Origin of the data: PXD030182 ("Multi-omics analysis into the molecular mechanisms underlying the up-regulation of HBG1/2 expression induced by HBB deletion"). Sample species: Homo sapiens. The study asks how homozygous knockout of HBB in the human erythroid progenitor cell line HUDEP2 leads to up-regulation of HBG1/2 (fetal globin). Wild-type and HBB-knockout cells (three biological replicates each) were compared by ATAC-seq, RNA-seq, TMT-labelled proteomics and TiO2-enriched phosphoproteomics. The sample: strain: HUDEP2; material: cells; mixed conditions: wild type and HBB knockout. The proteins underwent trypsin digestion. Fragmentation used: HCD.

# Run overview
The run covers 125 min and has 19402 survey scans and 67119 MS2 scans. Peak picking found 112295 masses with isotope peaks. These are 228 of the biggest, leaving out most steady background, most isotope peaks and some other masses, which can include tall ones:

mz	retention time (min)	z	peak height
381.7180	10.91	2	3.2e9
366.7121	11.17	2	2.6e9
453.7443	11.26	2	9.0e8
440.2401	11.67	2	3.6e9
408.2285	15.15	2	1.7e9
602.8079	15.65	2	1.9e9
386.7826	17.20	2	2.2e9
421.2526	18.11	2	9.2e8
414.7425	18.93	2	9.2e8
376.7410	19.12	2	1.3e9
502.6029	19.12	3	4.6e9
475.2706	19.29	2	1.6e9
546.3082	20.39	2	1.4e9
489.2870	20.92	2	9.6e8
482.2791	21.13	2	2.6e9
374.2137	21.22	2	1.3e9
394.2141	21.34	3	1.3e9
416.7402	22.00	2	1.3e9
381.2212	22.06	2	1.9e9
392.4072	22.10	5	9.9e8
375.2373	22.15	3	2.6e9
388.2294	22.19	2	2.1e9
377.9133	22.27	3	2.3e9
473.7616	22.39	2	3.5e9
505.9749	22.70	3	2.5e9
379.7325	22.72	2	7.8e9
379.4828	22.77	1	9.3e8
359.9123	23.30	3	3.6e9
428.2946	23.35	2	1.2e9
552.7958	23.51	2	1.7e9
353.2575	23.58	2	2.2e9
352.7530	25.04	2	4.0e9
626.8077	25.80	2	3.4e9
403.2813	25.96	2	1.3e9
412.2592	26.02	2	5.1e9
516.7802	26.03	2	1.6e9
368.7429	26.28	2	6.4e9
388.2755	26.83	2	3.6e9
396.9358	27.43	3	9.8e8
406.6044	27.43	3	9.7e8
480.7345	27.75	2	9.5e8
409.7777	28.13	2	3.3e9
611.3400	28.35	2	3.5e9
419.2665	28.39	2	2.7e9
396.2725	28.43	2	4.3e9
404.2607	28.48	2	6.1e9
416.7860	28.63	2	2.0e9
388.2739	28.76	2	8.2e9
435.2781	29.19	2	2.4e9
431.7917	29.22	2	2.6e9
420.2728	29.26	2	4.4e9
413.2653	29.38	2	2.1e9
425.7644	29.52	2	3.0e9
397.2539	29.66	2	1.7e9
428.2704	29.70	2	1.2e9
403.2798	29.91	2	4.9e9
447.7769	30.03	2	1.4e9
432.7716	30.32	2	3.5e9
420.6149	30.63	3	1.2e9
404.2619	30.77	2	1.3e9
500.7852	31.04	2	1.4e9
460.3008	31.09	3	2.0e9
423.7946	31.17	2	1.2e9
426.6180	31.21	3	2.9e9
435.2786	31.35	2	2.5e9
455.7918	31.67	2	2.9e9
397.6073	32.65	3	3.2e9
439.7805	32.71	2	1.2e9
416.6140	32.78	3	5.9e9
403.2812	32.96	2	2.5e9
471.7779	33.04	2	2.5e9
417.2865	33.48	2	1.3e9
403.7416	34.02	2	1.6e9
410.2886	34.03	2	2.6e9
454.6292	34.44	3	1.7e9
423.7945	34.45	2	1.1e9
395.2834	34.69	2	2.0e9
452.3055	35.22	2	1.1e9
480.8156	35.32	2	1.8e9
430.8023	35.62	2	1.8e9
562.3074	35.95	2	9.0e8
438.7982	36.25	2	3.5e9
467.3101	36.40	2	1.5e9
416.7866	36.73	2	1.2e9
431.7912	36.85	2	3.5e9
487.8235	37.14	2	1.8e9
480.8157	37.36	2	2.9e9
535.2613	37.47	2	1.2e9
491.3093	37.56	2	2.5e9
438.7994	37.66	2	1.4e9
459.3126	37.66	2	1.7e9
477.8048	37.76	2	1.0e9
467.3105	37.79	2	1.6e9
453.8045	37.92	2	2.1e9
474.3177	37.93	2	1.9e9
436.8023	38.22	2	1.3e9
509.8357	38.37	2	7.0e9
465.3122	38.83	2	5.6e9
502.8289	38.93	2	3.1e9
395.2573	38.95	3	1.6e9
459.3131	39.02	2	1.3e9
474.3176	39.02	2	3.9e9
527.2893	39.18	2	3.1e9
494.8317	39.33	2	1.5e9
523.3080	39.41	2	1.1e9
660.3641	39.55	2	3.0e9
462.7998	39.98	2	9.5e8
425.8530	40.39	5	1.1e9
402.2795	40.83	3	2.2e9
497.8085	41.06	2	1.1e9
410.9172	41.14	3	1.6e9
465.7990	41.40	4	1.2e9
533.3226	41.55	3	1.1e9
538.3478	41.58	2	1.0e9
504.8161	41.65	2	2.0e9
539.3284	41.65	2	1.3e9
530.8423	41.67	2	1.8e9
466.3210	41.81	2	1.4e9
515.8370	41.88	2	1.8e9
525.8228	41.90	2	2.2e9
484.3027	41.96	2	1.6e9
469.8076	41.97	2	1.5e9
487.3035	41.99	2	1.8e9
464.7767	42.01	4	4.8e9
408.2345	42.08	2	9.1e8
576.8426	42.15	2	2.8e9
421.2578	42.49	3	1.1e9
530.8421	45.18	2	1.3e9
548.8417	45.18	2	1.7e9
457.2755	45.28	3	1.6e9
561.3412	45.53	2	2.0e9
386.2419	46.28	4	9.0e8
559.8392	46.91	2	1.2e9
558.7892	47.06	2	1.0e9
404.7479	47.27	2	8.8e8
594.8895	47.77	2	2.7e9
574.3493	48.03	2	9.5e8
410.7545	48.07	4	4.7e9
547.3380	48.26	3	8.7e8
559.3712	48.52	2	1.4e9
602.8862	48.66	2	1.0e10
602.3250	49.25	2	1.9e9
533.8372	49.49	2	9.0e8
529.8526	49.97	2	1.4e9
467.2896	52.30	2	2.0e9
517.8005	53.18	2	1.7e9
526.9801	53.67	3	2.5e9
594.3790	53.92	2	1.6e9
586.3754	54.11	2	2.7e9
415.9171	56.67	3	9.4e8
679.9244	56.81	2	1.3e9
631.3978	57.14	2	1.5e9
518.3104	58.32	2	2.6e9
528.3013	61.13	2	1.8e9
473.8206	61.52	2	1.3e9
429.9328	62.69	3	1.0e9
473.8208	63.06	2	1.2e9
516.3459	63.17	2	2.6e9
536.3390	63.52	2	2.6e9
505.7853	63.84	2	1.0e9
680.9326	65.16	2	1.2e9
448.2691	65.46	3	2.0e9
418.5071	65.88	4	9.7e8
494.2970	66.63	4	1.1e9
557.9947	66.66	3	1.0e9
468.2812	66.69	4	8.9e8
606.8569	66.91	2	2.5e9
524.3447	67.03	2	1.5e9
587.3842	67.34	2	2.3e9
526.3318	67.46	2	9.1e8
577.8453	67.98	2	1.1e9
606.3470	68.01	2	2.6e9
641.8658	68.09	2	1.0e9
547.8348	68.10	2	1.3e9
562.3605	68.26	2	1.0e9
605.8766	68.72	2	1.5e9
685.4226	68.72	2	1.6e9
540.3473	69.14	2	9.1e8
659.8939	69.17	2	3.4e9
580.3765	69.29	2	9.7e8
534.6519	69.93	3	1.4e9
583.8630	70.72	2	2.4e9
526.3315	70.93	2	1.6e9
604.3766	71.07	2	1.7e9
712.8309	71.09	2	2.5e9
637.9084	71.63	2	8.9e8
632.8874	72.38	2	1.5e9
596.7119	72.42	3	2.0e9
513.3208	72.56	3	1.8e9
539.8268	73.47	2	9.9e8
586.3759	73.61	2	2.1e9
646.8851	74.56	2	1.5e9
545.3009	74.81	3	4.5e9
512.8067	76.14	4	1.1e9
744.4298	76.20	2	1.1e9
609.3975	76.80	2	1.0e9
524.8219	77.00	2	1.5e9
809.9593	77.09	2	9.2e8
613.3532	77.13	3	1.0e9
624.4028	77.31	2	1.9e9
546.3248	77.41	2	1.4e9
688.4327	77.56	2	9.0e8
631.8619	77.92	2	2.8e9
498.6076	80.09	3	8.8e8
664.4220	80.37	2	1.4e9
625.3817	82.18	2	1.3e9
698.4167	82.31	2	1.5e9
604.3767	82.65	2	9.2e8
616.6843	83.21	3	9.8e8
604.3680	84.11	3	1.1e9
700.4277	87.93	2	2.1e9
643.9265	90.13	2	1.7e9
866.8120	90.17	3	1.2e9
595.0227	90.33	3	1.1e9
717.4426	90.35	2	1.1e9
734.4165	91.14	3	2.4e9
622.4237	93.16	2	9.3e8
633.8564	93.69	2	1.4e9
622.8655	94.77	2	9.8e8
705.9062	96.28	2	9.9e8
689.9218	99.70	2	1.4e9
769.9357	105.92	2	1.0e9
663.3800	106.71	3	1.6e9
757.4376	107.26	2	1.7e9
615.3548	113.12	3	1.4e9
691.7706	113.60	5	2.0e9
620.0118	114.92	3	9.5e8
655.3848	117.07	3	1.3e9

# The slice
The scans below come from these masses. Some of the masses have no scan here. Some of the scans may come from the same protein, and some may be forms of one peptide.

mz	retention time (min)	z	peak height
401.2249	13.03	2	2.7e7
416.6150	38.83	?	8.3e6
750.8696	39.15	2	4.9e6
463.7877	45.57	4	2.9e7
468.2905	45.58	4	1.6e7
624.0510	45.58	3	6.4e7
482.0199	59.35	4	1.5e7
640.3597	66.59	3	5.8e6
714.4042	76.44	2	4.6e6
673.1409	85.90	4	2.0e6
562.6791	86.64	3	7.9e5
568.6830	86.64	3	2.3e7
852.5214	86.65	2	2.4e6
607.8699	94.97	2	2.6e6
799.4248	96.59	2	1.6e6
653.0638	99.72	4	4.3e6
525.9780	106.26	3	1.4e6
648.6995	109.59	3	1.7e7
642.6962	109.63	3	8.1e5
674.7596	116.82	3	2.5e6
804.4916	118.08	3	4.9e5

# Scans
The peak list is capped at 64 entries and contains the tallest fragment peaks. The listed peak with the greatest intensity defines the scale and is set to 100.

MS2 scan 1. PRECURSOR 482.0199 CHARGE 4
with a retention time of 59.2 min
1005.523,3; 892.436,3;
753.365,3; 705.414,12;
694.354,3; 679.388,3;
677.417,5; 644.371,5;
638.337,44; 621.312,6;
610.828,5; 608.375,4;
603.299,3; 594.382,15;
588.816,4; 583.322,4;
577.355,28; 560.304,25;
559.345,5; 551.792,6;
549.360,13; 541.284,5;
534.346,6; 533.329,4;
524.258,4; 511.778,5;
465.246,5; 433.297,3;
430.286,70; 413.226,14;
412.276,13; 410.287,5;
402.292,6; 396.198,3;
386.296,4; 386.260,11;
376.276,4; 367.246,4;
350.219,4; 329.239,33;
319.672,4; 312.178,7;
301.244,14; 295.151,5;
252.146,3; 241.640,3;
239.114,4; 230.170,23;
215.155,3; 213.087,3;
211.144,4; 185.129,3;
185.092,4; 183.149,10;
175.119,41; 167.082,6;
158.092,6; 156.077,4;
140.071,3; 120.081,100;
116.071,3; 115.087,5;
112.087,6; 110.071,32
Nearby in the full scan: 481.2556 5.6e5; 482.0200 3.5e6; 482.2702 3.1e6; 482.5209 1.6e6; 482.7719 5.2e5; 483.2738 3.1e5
Peak annotations: {"y1+": 175.119, "y2+": 312.178, "y3+": 413.226, "y4+": 541.284, "y5+": 638.337, "y5++": 319.672, "y6+": 753.365, "y8++": 511.778, "y9++": 560.304, "y10++": 610.828, "b1+": 329.239, "b2+": 430.286, "b3+": 577.355, "b4+": 705.414, "b9++": 644.371, "y1-NH3+": 158.092, "y2-NH3+": 295.151, "y3-NH3+": 396.198, "y4-NH3+": 524.258, "y5-NH3+": 621.312, "y7-NH3+": 892.436, "y8-NH3+": 1005.523, "y9-NH3++": 551.792, "b2-H2O+": 412.276, "b3-H2O+": 559.345, "a1+": 301.244, "a2+": 402.292, "a3+": 549.360, "a4+": 677.417, "internal-PL-CO": 183.149, "internal-DP-CO": 185.092, "internal-PL": 211.144, "internal-DP": 213.087, "internal-TH": 239.114, "internal-PLR": 367.246, "immonium H": 110.071, "immonium R-NH3": 112.087, "immonium F": 120.081, "whole tag": 230.170}
Plausible peptides:
1. [+229.1629]-VTFQTPLRDPQTHR: firm
Source protein: Transforming acidic coiled-coil-containing protein 3 (TACC3, Q9Y6A5)

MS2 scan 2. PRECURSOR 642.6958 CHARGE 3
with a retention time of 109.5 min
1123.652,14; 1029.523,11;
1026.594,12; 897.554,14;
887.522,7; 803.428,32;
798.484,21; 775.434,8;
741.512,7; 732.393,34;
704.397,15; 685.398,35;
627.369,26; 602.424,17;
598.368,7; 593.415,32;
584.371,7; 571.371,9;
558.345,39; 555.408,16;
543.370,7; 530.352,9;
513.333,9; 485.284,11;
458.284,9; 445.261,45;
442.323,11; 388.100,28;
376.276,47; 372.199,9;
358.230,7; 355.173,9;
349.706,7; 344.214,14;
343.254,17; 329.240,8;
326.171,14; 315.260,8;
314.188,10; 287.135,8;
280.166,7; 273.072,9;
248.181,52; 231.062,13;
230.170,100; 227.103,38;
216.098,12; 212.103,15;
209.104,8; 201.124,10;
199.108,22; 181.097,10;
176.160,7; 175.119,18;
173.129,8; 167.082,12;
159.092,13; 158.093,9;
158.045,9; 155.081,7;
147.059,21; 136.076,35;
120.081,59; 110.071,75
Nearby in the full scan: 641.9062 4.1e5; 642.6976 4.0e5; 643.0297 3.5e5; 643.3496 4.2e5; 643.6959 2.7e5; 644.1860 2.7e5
Peak annotations: {"y1+": 175.119, "y3+": 372.199, "y4+": 485.284, "y5+": 598.368, "y6+": 685.398, "y7+": 798.484, "y8+": 897.554, "y9+": 1026.594, "y10+": 1123.652, "b1+": 344.214, "b2+": 445.261, "b3+": 558.345, "b4+": 732.393, "b5+": 803.428, "b7+": 1029.523, "y1-NH3+": 158.093, "y3-NH3+": 355.173, "a3+": 530.352, "a4+": 704.397, "a5+": 775.434, "internal-PEV": 326.171, "whole tag": 230.170}
Plausible peptides:
1. [+229.1629]-NTLC[+71.0371]APEVISLINT[-18.0106]R: tentative
Source protein: FAS-associated factor 2 (FAF2, Q96CS3), if the peptide is right

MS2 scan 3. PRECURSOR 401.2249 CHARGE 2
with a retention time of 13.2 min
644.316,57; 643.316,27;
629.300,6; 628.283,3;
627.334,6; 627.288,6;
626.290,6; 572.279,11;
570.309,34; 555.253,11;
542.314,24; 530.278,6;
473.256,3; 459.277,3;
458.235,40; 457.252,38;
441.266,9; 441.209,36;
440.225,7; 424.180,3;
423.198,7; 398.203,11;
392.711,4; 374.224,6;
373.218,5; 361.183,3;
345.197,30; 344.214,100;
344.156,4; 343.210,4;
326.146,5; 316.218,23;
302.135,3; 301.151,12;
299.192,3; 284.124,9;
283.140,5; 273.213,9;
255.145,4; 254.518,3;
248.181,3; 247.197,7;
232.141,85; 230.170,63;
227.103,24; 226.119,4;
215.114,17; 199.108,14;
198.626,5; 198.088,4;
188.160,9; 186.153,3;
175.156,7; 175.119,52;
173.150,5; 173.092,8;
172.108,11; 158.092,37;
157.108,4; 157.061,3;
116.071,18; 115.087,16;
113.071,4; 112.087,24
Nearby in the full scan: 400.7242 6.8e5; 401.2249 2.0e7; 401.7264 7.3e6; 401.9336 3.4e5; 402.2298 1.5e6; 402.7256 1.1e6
Peak annotations: no assignments
Plausible peptides: no confident match

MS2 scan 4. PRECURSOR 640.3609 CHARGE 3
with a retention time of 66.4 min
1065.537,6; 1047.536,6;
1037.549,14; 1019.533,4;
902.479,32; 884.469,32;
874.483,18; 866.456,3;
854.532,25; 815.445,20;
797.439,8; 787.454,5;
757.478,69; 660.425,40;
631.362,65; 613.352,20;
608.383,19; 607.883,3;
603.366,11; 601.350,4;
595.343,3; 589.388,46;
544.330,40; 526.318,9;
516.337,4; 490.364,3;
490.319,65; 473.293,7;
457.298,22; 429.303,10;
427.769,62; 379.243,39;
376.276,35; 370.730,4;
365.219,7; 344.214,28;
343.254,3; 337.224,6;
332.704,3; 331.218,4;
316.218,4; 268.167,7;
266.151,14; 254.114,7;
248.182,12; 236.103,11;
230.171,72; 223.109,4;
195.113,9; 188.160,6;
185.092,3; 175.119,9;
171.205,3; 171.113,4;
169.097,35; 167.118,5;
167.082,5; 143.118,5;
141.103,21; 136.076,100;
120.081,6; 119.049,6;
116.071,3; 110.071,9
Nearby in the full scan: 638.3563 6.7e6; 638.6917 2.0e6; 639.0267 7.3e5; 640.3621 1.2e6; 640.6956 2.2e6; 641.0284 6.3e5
Peak annotations: {"y1+": 376.276, "y2+": 490.319, "y3+": 589.388, "y4+": 660.425, "y5+": 757.478, "y5++": 379.243, "y6+": 854.532, "y6++": 427.769, "b1+": 344.214, "b2+": 457.298, "b3+": 544.330, "b4+": 631.362, "b6+": 815.445, "b7+": 902.479, "b8+": 1065.537, "y2-NH3+": 473.293, "y5-NH3++": 370.730, "b3-H2O+": 526.318, "b4-H2O+": 613.352, "b6-H2O+": 797.439, "b7-H2O+": 884.469, "b8-H2O+": 1047.536, "a1+": 316.218, "a2+": 429.303, "a3+": 516.337, "a4+": 603.366, "a6+": 787.454, "a7+": 874.483, "a8+": 1037.549, "internal-PA-CO": 141.103, "internal-AV-CO": 143.118, "internal-SP-H2O": 167.082, "internal-PP-CO": 167.118, "internal-PA": 169.097, "internal-AV": 171.113, "internal-SP": 185.092, "internal-PP": 195.113, "internal-PPA": 266.151, "internal-PAV": 268.167, "internal-PPAV": 365.219, "immonium Y": 136.076, "whole tag": 230.171}
Plausible peptides:
1. [+229.1629]-NLSSPSSYPPAVNK[+229.1629]: firm
Source protein: Isoform 2 of NADH dehydrogenase [ubiquinone] flavoprotein 3, mitochondrial (NDUFV3, P56181-2)

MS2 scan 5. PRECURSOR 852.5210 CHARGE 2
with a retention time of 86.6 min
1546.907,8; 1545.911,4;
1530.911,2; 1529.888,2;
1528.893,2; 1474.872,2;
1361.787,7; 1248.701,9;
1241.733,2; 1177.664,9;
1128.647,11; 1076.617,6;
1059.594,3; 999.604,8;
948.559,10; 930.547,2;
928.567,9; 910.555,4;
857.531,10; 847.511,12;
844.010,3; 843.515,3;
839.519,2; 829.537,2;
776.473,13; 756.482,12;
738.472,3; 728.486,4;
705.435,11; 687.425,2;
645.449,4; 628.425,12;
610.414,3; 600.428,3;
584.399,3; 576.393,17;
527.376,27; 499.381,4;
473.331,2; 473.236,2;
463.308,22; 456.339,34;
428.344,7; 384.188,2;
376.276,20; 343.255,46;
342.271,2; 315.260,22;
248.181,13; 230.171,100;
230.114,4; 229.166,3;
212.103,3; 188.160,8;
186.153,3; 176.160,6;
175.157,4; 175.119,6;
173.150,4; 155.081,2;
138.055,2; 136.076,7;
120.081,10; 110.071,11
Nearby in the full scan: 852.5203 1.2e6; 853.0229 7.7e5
Peak annotations: {"y1+": 376.276, "y2+": 463.308, "y3+": 576.393, "y4+": 705.435, "y5+": 776.473, "y6+": 847.511, "y7+": 948.559, "y8+": 1076.617, "y9+": 1177.664, "y10+": 1248.701, "y11+": 1361.787, "b1+": 343.255, "b2+": 456.339, "b3+": 527.376, "b4+": 628.425, "b5+": 756.482, "b6+": 857.531, "b7+": 928.567, "b8+": 999.604, "b9+": 1128.647, "b10+": 1241.733, "y4-H2O+": 687.425, "y7-H2O+": 930.547, "y8-NH3+": 1059.594, "b4-H2O+": 610.414, "b5-H2O+": 738.472, "b6-H2O+": 839.519, "b7-H2O+": 910.555, "a1+": 315.260, "a2+": 428.344, "a3+": 499.381, "a4+": 600.428, "a5+": 728.486, "a6+": 829.537, "prec-H2O++": 843.515, "prec-NH3++": 844.010, "internal-TQ-H2O": 212.103, "internal-TQ": 230.114, "whole tag": 230.171}
Plausible peptides:
1. [+229.1629]-LLATQTAAELSK[+229.1629]: firm
Source protein: Isoform 2 of NADH dehydrogenase [ubiquinone] flavoprotein 3, mitochondrial (NDUFV3, P56181-2)

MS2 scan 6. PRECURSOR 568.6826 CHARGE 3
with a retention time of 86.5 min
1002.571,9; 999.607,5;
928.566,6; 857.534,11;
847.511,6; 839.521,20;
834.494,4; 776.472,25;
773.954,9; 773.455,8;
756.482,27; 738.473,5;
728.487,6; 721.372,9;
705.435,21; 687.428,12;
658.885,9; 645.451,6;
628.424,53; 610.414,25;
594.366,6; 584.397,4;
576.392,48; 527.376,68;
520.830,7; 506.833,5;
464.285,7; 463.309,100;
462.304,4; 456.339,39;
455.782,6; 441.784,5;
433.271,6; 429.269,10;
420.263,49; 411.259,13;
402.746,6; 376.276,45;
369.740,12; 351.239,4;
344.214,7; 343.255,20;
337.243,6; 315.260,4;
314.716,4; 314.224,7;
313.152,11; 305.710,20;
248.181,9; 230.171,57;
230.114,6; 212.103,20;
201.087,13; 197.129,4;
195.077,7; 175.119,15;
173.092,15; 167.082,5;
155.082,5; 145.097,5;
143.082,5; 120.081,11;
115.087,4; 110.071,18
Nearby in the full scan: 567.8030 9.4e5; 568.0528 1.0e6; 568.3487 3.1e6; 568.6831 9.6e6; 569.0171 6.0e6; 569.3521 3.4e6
Same neutral mass as scan 5, in a different charge state and at about the same time. The peaks in common include scan 5's b7+, b8+, y1+, y2+, y3+, y4+, y5+ and y6+.
Peak annotations: {"y1+": 376.276, "y2+": 463.309, "y3+": 576.392, "y4+": 705.435, "y5+": 776.472, "y6+": 847.511, "b1+": 343.255, "b2+": 456.339, "b3+": 527.376, "b4+": 628.424, "b5+": 756.482, "b6+": 857.534, "b7+": 928.566, "b8+": 999.607, "y4-H2O+": 687.428, "y4-H2O++": 344.214, "b4-H2O+": 610.414, "b5-H2O+": 738.473, "b6-H2O+": 839.521, "a1+": 315.260, "a5+": 728.487, "internal-AA-CO": 115.087, "internal-AA": 143.082, "internal-AT-CO": 145.097, "internal-AT-H2O": 155.082, "internal-AT": 173.092, "internal-AE": 201.087, "internal-TQ-H2O": 212.103, "internal-TQ": 230.114, "whole tag": 230.171}
Plausible peptides:
1. [+229.1629]-LLATQTAAELSK[+229.1629]: firm
Source protein: Isoform 2 of NADH dehydrogenase [ubiquinone] flavoprotein 3, mitochondrial (NDUFV3, P56181-2)

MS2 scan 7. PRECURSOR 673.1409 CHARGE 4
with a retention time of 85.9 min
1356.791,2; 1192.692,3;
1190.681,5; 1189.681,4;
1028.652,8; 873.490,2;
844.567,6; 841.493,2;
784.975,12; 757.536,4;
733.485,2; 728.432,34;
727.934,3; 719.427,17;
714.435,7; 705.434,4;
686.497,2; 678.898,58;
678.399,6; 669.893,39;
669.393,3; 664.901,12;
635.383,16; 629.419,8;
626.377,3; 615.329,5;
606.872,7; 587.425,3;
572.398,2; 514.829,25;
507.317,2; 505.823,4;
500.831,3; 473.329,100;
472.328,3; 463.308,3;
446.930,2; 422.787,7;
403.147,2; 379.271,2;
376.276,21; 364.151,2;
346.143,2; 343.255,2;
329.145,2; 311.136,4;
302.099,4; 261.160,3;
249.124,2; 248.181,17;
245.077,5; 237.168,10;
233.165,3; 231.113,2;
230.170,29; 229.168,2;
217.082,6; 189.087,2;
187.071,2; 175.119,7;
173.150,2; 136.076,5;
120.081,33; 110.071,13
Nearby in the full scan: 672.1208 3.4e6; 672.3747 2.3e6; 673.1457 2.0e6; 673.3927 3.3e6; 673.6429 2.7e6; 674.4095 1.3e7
Peak annotations: {"y1+": 376.276, "y2+": 473.329, "y2++": 237.168, "y3+": 572.398, "y4+": 629.419, "y6+": 873.490, "b1+": 587.425, "b2+": 686.497, "b3+": 757.536, "b3++": 379.271, "b4+": 844.567, "b4++": 422.787, "b6+": 1028.652, "b6++": 514.829, "b8++": 606.872, "b9++": 635.383, "b10+": 1356.791, "b10++": 678.898, "b11++": 728.432, "b12++": 784.975, "b6-H2O++": 505.823, "b9-H2O++": 626.377, "b10-H2O++": 669.893, "b11-H2O++": 719.427, "internal-EG": 187.071, "internal-TD-CO": 189.087, "internal-TD": 217.082, "internal-FT-H2O": 231.113, "internal-LF-CO": 233.165, "internal-DE": 245.077, "internal-FT": 249.124, "internal-LF": 261.160, "internal-DEG": 302.099, "internal-SPSG": 329.145, "internal-FTD": 364.151, "internal-TDEG": 403.147, "immonium F": 120.081, "whole tag": 230.170}
Plausible peptides:
1. [+229.1629]-K[+229.1629]VASPSPSGSVLFTDEGVPK[+229.1629]: firm
Source protein: Isoform 2 of NADH dehydrogenase [ubiquinone] flavoprotein 3, mitochondrial (NDUFV3, P56181-2)

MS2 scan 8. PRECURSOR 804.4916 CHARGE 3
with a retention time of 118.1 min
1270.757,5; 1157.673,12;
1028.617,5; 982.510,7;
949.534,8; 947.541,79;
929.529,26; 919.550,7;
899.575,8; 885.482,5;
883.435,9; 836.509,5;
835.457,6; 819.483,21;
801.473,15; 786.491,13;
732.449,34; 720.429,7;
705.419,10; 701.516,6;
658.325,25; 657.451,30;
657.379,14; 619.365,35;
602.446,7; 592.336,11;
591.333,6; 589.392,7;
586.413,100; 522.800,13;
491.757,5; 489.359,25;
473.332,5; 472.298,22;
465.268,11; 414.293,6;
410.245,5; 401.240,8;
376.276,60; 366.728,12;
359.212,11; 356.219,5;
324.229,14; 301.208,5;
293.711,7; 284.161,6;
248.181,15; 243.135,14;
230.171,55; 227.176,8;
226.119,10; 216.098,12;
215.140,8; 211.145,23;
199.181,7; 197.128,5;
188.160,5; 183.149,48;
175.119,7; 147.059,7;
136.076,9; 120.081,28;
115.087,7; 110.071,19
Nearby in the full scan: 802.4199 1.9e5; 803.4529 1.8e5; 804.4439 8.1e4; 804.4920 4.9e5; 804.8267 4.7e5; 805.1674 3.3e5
Peak annotations: {"y1+": 376.276, "y2+": 489.359, "y3+": 586.413, "y3++": 293.711, "y4+": 657.451, "y5+": 786.491, "y6+": 899.575, "y7+": 1028.617, "b1+": 359.212, "b2+": 472.298, "b3+": 619.365, "b4+": 732.449, "b5+": 819.483, "b6+": 947.541, "b8+": 1157.673, "b9+": 1270.757, "b5-H2O+": 801.473, "b6-H2O+": 929.529, "a6+": 919.550, "internal-PI-CO": 183.149, "internal-IL-CO": 199.181, "internal-PI": 211.145, "internal-LE-CO": 215.140, "internal-SQ": 216.098, "internal-QP": 226.119, "internal-IL": 227.176, "internal-LE": 243.135, "internal-PIL": 324.229, "internal-LLE": 356.219, "immonium F": 120.081, "whole tag": 230.171}
Plausible peptides:
1. [+229.1629]-EIFLSQPILLELEAPLK[+229.1629]: firm
Source protein: Serine/threonine-protein phosphatase PP1-alpha catalytic subunit (PPP1CA, P62136) (or a close relative)

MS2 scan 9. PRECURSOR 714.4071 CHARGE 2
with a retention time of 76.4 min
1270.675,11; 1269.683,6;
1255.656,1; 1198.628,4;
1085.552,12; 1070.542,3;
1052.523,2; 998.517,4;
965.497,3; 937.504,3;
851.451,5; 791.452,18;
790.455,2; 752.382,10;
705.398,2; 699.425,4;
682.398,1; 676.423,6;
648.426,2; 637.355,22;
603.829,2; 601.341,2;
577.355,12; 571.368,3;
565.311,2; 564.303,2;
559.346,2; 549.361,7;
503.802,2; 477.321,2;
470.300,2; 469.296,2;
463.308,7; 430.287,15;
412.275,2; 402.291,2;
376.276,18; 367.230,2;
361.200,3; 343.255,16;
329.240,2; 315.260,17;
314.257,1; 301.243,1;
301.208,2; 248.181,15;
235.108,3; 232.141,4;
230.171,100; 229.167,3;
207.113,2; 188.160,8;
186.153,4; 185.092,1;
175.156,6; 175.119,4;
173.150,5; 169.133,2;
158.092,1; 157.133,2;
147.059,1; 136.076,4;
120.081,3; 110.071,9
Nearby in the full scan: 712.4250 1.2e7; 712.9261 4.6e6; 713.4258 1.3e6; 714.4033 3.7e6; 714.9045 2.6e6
Peak annotations: {"y1+": 376.276, "y2+": 463.308, "y3+": 637.355, "y4+": 752.382, "y5+": 851.451, "y6+": 998.517, "y7+": 1085.552, "b1+": 343.255, "b2+": 430.287, "b3+": 577.355, "b4+": 676.423, "b5+": 791.452, "b6+": 965.497, "b7+": 1052.523, "b2-H2O+": 412.275, "b3-H2O+": 559.346, "a1+": 315.260, "a2+": 402.291, "a3+": 549.361, "a4+": 648.426, "a6+": 937.504, "prec-H2O++": 705.398, "internal-SF-CO": 207.113, "internal-SF": 235.108, "immonium F": 120.081, "whole tag": 230.171}
Plausible peptides:
1. [+229.1629]-ISFVDC[+71.0371]SK[+229.1629]: good
Source protein: Cystathionine gamma-lyase (CTH, P32929)

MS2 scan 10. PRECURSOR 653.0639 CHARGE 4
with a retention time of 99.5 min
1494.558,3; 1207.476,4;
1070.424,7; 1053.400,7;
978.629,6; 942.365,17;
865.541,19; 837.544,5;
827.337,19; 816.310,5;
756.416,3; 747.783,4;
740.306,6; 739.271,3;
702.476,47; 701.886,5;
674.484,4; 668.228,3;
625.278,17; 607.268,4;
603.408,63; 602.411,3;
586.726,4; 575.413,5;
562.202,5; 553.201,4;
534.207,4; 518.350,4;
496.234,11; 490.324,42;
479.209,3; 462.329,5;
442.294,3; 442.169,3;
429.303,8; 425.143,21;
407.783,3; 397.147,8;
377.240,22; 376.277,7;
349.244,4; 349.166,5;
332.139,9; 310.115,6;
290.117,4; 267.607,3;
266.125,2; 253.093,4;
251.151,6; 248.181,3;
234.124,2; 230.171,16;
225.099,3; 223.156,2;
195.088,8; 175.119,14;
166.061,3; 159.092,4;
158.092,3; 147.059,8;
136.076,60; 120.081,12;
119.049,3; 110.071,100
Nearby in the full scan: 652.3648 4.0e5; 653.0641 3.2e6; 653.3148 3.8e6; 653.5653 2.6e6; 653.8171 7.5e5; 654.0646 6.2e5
Peak annotations: {"y1+": 175.119, "y2+": 349.166, "y3+": 496.234, "y4+": 625.278, "y5+": 740.306, "y6+": 827.337, "y7+": 942.365, "y8+": 1070.424, "y9+": 1207.476, "y12+": 1494.558, "y12++": 747.783, "y13++": 816.310, "b1+": 377.240, "b2+": 490.324, "b3+": 603.408, "b4+": 702.476, "b5+": 865.541, "b6+": 978.629, "b10++": 701.886, "y1-NH3+": 158.092, "y2-NH3+": 332.139, "y3-NH3+": 479.209, "y4-H2O+": 607.268, "y8-NH3+": 1053.400, "y12-NH3++": 739.271, "a1+": 349.244, "a2+": 462.329, "a3+": 575.413, "a4+": 674.484, "a5+": 837.544, "internal-HG": 195.088, "internal-LH-CO": 223.156, "internal-DH-CO": 225.099, "internal-LH": 251.151, "internal-DH": 253.093, "internal-HQ": 266.125, "internal-HGD": 310.115, "internal-HGDD": 425.143, "immonium H": 110.071, "immonium F": 120.081, "immonium Y": 136.076, "whole tag": 230.171}
Plausible peptides:
1. [+229.1629]-FLLVYLHGDDHQDSDEFC[+71.0371]R: good
Source protein: FAS-associated factor 2 (FAF2, Q96CS3)

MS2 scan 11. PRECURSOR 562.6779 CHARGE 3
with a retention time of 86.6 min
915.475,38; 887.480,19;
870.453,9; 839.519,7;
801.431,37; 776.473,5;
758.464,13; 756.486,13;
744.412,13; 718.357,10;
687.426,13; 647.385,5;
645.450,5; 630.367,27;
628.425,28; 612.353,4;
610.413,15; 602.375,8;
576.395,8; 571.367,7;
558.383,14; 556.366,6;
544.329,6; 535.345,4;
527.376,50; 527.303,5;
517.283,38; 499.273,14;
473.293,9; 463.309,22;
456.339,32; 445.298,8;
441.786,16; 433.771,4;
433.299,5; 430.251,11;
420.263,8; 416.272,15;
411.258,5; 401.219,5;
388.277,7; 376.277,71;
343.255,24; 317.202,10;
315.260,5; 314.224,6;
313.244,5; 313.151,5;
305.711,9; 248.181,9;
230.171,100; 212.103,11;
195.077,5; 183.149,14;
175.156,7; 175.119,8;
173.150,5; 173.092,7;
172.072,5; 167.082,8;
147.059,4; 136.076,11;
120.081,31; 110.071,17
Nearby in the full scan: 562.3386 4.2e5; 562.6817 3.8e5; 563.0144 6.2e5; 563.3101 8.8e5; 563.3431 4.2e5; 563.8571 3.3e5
Peak annotations: no assignments
Plausible peptides: unassigned

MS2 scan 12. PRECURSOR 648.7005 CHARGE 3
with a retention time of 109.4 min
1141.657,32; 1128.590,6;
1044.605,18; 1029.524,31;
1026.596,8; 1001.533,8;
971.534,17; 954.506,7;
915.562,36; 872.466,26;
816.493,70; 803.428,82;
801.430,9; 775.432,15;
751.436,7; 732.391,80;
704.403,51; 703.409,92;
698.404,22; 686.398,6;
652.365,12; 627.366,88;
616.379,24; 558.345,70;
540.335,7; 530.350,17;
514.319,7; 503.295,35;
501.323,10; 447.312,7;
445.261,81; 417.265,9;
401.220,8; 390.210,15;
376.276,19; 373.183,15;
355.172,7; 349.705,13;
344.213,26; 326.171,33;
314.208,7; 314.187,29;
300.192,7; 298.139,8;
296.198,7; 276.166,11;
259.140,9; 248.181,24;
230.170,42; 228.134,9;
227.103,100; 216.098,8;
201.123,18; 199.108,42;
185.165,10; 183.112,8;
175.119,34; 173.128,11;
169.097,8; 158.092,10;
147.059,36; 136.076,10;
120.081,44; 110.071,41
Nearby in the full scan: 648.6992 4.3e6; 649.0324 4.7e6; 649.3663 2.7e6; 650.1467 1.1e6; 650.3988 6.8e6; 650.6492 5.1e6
Peak annotations: {"y1+": 175.119, "y2+": 276.166, "y3+": 390.210, "y4+": 503.295, "y5+": 616.379, "y6+": 703.409, "y7+": 816.493, "y8+": 915.562, "y9+": 1044.605, "y10+": 1141.657, "b1+": 344.213, "b2+": 445.261, "b3+": 558.345, "b4+": 732.391, "b5+": 803.428, "b7+": 1029.524, "b8+": 1128.590, "y1-NH3+": 158.092, "y2-NH3+": 259.140, "y3-NH3+": 373.183, "y9-H2O+": 1026.596, "b3-H2O+": 540.335, "a2+": 417.265, "a3+": 530.350, "a5+": 775.432, "a7+": 1001.533, "internal-AP": 169.097, "internal-IS-CO": 173.128, "internal-IS-H2O": 183.112, "internal-PE-CO": 199.108, "internal-IS": 201.123, "internal-NT": 216.098, "internal-PE": 227.103, "internal-IN": 228.134, "internal-ISL-H2O": 296.198, "internal-APE": 298.139, "internal-VIS": 300.192, "internal-ISL": 314.208, "internal-PEV": 326.171, "whole tag": 230.170}
Plausible peptides:
1. [+229.1629]-NTLC[+71.0371]APEVISLINTR: good
Source protein: FAS-associated factor 2 (FAF2, Q96CS3)

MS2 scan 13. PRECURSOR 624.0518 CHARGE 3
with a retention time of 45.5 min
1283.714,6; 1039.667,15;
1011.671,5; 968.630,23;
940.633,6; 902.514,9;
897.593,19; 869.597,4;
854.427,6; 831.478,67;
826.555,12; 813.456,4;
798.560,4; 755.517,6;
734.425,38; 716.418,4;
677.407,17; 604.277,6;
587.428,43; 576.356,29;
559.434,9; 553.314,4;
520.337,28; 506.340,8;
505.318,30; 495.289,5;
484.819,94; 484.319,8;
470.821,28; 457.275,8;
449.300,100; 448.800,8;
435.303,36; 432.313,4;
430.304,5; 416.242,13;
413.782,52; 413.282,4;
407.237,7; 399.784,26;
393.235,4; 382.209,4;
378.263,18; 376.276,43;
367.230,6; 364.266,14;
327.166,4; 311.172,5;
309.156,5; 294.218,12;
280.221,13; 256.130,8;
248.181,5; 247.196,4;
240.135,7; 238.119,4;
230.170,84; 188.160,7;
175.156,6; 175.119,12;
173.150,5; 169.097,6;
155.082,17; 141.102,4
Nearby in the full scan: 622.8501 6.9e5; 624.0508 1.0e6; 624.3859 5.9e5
Peak annotations: {"y1+": 376.276, "y2+": 505.318, "y3+": 576.356, "y4+": 677.407, "y5+": 734.425, "y6+": 831.478, "y6++": 416.242, "y7+": 902.514, "y12+": 1283.714, "b1+": 587.428, "b1++": 294.218, "b3+": 755.517, "b3++": 378.263, "b4+": 826.555, "b4++": 413.782, "b5+": 897.593, "b5++": 449.300, "b6+": 968.630, "b6++": 484.819, "b7+": 1039.667, "b7++": 520.337, "y5-H2O+": 716.418, "y6-H2O++": 407.237, "a1+": 559.434, "a4+": 798.560, "a5+": 869.597, "a6+": 940.633, "a7+": 1011.671, "internal-PA-CO": 141.102, "internal-PG": 155.082, "internal-PA": 169.097, "internal-PGT-H2O": 238.119, "internal-PAA": 240.135, "internal-PGT": 256.130, "internal-PAAA": 311.172, "internal-APGT": 327.166, "internal-PAAAA": 382.209, "whole tag": 230.170}
Plausible peptides:
1. [+229.1629]-K[+229.1629]PAAAAAPGTAEK[+229.1629]: firm
Source protein: Serpin H1 (SERPINH1, P50454)

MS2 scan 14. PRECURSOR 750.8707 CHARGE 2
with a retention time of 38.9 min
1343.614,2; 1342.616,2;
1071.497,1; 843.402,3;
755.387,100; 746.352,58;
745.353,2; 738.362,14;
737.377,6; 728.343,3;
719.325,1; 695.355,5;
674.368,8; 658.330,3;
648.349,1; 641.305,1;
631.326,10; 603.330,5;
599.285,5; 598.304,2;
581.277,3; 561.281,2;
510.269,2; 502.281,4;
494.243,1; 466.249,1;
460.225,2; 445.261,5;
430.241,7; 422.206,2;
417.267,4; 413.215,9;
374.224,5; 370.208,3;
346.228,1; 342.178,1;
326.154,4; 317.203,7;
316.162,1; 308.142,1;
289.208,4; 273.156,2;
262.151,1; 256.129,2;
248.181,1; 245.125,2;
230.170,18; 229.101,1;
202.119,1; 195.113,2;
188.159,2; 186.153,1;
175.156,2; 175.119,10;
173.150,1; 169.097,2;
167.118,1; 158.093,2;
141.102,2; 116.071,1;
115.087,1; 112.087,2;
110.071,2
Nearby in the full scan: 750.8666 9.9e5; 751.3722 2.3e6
Peak annotations: {"y1+": 175.119, "y2+": 262.151, "y4+": 430.241, "y5+": 561.281, "y6+": 658.330, "y7+": 755.387, "b1+": 317.203, "b2+": 374.224, "b3+": 445.261, "b4+": 502.281, "b5+": 631.326, "b6+": 746.352, "b7+": 843.402, "b9+": 1071.497, "y1-NH3+": 158.093, "y2-NH3+": 245.125, "y3-NH3+": 316.162, "y4-NH3+": 413.215, "y6-NH3+": 641.305, "y7-H2O+": 737.377, "y7-NH3+": 738.362, "b6-H2O+": 728.343, "a1+": 289.208, "a2+": 346.228, "a3+": 417.267, "a5+": 603.330, "internal-PA-CO": 141.102, "internal-PP-CO": 167.118, "internal-PA": 169.097, "internal-PP": 195.113, "internal-PM": 229.101, "internal-PAS": 256.129, "internal-PPM": 326.154, "internal-PPMPA": 494.243, "internal-PPMPAS": 581.277, "immonium R-NH3": 112.087, "whole tag": 230.170}
Plausible peptides:
1. [+229.1629]-SGAGEDPPMPASR: firm
Source protein: Transforming acidic coiled-coil-containing protein 3 (TACC3, Q9Y6A5)

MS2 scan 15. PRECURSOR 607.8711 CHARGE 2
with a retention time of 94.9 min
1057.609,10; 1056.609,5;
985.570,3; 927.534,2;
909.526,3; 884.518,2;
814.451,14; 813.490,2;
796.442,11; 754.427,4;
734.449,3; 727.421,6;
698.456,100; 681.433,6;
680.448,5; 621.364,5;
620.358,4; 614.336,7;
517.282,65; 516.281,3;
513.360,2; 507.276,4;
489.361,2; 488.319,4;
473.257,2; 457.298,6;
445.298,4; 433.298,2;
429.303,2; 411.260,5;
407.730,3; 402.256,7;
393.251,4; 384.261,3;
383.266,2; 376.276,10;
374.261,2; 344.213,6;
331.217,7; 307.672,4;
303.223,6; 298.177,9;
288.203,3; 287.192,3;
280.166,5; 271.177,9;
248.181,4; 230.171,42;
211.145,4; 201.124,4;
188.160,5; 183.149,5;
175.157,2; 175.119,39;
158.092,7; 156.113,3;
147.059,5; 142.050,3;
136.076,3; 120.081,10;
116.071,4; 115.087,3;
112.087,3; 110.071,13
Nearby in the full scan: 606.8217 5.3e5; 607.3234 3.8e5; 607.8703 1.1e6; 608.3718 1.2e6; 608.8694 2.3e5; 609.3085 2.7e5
Peak annotations: {"y1+": 175.119, "y2+": 288.203, "y4+": 488.319, "y6+": 698.456, "y7+": 813.490, "y8+": 884.518, "b1+": 331.217, "b2+": 402.256, "b3+": 517.282, "b4+": 614.336, "b5+": 727.421, "b6+": 814.451, "b7+": 927.534, "y1-NH3+": 158.092, "y2-NH3+": 271.177, "y3-NH3+": 384.261, "y6-H2O+": 680.448, "y6-NH3+": 681.433, "b6-H2O+": 796.442, "b7-H2O+": 909.526, "a1+": 303.223, "a2+": 374.261, "internal-PL-CO": 183.149, "internal-LS": 201.124, "internal-PL": 211.145, "internal-PLS-H2O": 280.166, "internal-PLS": 298.177, "internal-PLSL": 411.260, "immonium R-NH3": 112.087, "whole tag": 230.171}
Plausible peptides:
1. [+229.1629]-TADPLSLLR: firm
Source protein: Arf-GAP with Rho-GAP domain, ANK repeat and PH domain-containing protein 1 (ARAP1, Q96P48)

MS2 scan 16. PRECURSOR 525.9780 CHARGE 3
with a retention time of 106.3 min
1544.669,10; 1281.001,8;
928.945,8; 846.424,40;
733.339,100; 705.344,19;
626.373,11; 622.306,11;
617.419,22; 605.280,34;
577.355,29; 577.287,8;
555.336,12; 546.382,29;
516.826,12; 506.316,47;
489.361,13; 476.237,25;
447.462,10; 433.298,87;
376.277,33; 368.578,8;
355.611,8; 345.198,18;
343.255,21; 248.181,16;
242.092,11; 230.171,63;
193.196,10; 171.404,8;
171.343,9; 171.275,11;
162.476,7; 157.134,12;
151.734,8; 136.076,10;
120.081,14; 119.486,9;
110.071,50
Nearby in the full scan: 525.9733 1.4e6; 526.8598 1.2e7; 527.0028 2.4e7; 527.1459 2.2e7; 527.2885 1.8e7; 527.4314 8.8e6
Peak annotations: {"y1+": 376.277, "y2+": 433.298, "y3+": 546.382, "y4+": 617.419, "b1+": 345.198, "b2+": 476.237, "b3+": 605.280, "b4+": 733.339, "b5+": 846.424, "a3+": 577.287, "a4+": 705.344, "whole tag": 230.171}
Plausible peptides:
1. [+229.1629]-DMEQLLALGK[+229.1629]: firm
Source protein: ATP-dependent DNA helicase DDX11 (DDX11, Q96FC9) (or a close relative)

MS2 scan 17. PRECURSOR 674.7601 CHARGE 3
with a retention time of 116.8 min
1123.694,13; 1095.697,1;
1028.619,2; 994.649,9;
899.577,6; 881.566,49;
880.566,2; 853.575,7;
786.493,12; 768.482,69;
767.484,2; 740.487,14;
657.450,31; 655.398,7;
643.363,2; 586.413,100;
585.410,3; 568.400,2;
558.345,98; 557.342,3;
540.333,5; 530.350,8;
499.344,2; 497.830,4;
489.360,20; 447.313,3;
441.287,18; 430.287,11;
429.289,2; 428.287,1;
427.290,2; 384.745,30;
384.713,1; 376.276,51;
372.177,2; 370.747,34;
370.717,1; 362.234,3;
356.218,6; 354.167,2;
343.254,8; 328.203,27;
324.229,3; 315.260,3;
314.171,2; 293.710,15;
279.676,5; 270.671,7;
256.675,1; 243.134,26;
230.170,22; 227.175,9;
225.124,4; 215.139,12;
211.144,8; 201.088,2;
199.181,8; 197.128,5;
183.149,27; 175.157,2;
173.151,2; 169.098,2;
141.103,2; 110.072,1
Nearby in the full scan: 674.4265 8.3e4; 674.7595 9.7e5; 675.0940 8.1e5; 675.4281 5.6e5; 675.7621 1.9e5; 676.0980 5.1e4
Compared with scan 8, the neutral mass is about 389.19 Da lighter. Shared peaks include scan 8's y1+, y2+, y3+, y3++, y4+, y5+, y6+ and y7+. Shifted by that mass: scan 8's b4+ to 343.254 (b1+ here), b5+ to 430.287 (b2+ here), b6+ to 558.345 (b3+ here), b8+ to 768.482 (b5+ here), b9+ to 881.566 (b6+ here).
Peak annotations: {"y1+": 376.276, "y2+": 489.360, "y3+": 586.413, "y3++": 293.710, "y4+": 657.450, "y5+": 786.493, "y6+": 899.577, "y7+": 1028.619, "b1+": 343.254, "b2+": 430.287, "b3+": 558.345, "b4+": 655.398, "b5+": 768.482, "b6+": 881.566, "b7+": 994.649, "b8+": 1123.694, "y3-H2O+": 568.400, "y5-H2O++": 384.745, "y6-H2O++": 441.287, "b3-H2O+": 540.333, "a1+": 315.260, "a3+": 530.350, "a5+": 740.487, "a6+": 853.575, "a8+": 1095.697, "internal-AP-CO": 141.103, "internal-AP": 169.098, "internal-PI-CO": 183.149, "internal-IL-CO": 199.181, "internal-EA": 201.088, "internal-PI": 211.144, "internal-LE-CO": 215.139, "internal-LE-H2O": 225.124, "internal-IL": 227.175, "internal-LE": 243.134, "internal-LEA": 314.171, "internal-PIL": 324.229, "internal-ELE-H2O": 354.167, "internal-LLE": 356.218, "internal-ELE": 372.177, "whole tag": 230.170}
Plausible peptides:
1. [+229.1629]-LSQPILLELEAPLK[+229.1629]: firm
Source protein: Serine/threonine-protein phosphatase PP1-alpha catalytic subunit (PPP1CA, P62136) (or a close relative)

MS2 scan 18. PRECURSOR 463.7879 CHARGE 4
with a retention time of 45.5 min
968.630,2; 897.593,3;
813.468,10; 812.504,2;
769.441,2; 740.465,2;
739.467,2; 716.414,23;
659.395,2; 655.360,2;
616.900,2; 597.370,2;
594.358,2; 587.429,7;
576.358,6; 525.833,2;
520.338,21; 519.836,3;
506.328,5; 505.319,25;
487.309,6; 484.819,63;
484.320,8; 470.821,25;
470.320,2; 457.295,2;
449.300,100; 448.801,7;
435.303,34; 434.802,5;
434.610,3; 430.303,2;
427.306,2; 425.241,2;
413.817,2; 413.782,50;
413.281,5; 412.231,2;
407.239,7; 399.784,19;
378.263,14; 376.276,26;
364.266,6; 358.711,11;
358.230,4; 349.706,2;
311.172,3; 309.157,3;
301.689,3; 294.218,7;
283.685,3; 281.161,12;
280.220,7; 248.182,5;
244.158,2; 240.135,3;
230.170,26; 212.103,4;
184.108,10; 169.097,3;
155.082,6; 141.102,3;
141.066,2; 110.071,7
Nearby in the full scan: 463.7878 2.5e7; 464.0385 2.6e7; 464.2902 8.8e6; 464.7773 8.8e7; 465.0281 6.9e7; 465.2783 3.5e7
Against scan 13, this peptide measures about 18.01 Da lighter. Shared peaks include that scan's b5+, b5++, b6+, b6++, b7++, y1+, y2+ and y3+. Shifted by that mass, divided by the ion's charge: scan 13's y4+ to 659.395, y5+ to 716.414, y6+ to 813.468, y6++ to 407.239.
Peak annotations: {"y1+": 376.276, "y2+": 505.319, "y3+": 576.358, "y4+": 659.395, "y5+": 716.414, "y5++": 358.711, "y6+": 813.468, "y6++": 407.239, "b1+": 587.429, "b1++": 294.218, "b3++": 378.263, "b4++": 413.782, "b5+": 897.593, "b5++": 449.300, "b6+": 968.630, "b6++": 484.819, "b7++": 520.338, "b9++": 597.370, "y2-H2O+": 487.309, "y2-H2O++": 244.158, "y5-H2O++": 349.706, "internal-GT[-18.0106]": 141.066, "internal-PA-CO": 141.102, "internal-PG": 155.082, "internal-PA": 169.097, "internal-GT[-18.0106]A": 212.103, "internal-PAA": 240.135, "internal-APGT[-18.0106]": 309.157, "internal-PAAA": 311.172, "whole tag": 230.170}
Plausible peptides:
1. [+229.1629]-K[+229.1629]PAAAAAPGT[-18.0106]AEK[+229.1629]: good
Source protein: Serpin H1 (SERPINH1, P50454)

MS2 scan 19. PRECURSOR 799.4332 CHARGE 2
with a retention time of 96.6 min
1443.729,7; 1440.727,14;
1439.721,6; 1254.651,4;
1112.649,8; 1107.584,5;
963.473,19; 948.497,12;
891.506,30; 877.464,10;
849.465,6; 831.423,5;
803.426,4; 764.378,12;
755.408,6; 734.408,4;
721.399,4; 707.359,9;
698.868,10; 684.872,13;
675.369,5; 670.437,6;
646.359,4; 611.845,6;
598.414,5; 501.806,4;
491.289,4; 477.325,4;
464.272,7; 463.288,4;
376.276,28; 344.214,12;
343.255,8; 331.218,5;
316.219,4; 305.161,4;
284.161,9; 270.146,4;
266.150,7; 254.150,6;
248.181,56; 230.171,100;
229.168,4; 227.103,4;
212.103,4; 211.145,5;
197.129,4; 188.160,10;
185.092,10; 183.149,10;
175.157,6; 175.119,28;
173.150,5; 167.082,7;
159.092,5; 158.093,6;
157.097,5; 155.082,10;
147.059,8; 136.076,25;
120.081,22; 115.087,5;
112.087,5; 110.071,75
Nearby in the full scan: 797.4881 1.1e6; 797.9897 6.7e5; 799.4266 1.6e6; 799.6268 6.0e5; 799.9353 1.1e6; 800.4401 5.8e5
Peak annotations: no assignments
Plausible peptides: no peptide assigned

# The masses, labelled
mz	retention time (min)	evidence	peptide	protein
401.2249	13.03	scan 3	unlabelled	-
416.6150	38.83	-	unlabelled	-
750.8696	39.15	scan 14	[+229.1629]-SGAGEDPPMPASR	TACC3
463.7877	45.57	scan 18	[+229.1629]-K[+229.1629]PAAAAAPGT[-18.0106]AEK[+229.1629]	SERPINH1
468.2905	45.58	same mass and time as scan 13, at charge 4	[+229.1629]-K[+229.1629]PAAAAAPGTAEK[+229.1629]	SERPINH1
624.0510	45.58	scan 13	[+229.1629]-K[+229.1629]PAAAAAPGTAEK[+229.1629]	SERPINH1
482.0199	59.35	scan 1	[+229.1629]-VTFQTPLRDPQTHR	TACC3
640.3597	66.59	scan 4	[+229.1629]-NLSSPSSYPPAVNK[+229.1629]	NDUFV3
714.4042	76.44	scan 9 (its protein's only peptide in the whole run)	[+229.1629]-ISFVDC[+71.0371]SK[+229.1629]	CTH (rests on one peptide)
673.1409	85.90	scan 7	[+229.1629]-K[+229.1629]VASPSPSGSVLFTDEGVPK[+229.1629]	NDUFV3
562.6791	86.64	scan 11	unlabelled	-
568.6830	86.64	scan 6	[+229.1629]-LLATQTAAELSK[+229.1629]	NDUFV3
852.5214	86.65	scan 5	[+229.1629]-LLATQTAAELSK[+229.1629]	NDUFV3
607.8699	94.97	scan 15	[+229.1629]-TADPLSLLR	ARAP1
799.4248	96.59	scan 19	unlabelled	-
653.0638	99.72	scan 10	[+229.1629]-FLLVYLHGDDHQDSDEFC[+71.0371]R	FAF2
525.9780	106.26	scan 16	[+229.1629]-DMEQLLALGK[+229.1629]	DDX11 (or a close relative)
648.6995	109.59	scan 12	[+229.1629]-NTLC[+71.0371]APEVISLINTR	FAF2
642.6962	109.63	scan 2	[+229.1629]-NTLC[+71.0371]APEVISLINT[-18.0106]R (only a guess)	FAF2, if the peptide is right
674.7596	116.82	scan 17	[+229.1629]-LSQPILLELEAPLK[+229.1629]	PPP1CA (or a close relative)
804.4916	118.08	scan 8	[+229.1629]-EIFLSQPILLELEAPLK[+229.1629]	PPP1CA (or a close relative)

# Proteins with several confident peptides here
- Scans 1 and 14: 2 peptides of Transforming acidic coiled-coil-containing protein 3 (TACC3, Q9Y6A5). These scans cover residues 55-68 and 388-400 of its 838 residues.
- Scans 4, 5, 6 and 7: 3 peptides of Isoform 2 of NADH dehydrogenase [ubiquinone] flavoprotein 3, mitochondrial (NDUFV3, P56181-2). These scans cover residues 67-92 and 95-114 of its 473 residues.
- Scans 8 and 17: 2 peptides of Serine/threonine-protein phosphatase PP1-alpha catalytic subunit (PPP1CA, P62136). These scans cover residues 44-60 of its 330 residues. Each could also come from a close relative.
- Scans 10 and 12: 2 peptides of FAS-associated factor 2 (FAF2, Q96CS3). These scans cover residues 172-205 of its 445 residues. Scan 2 may belong here too.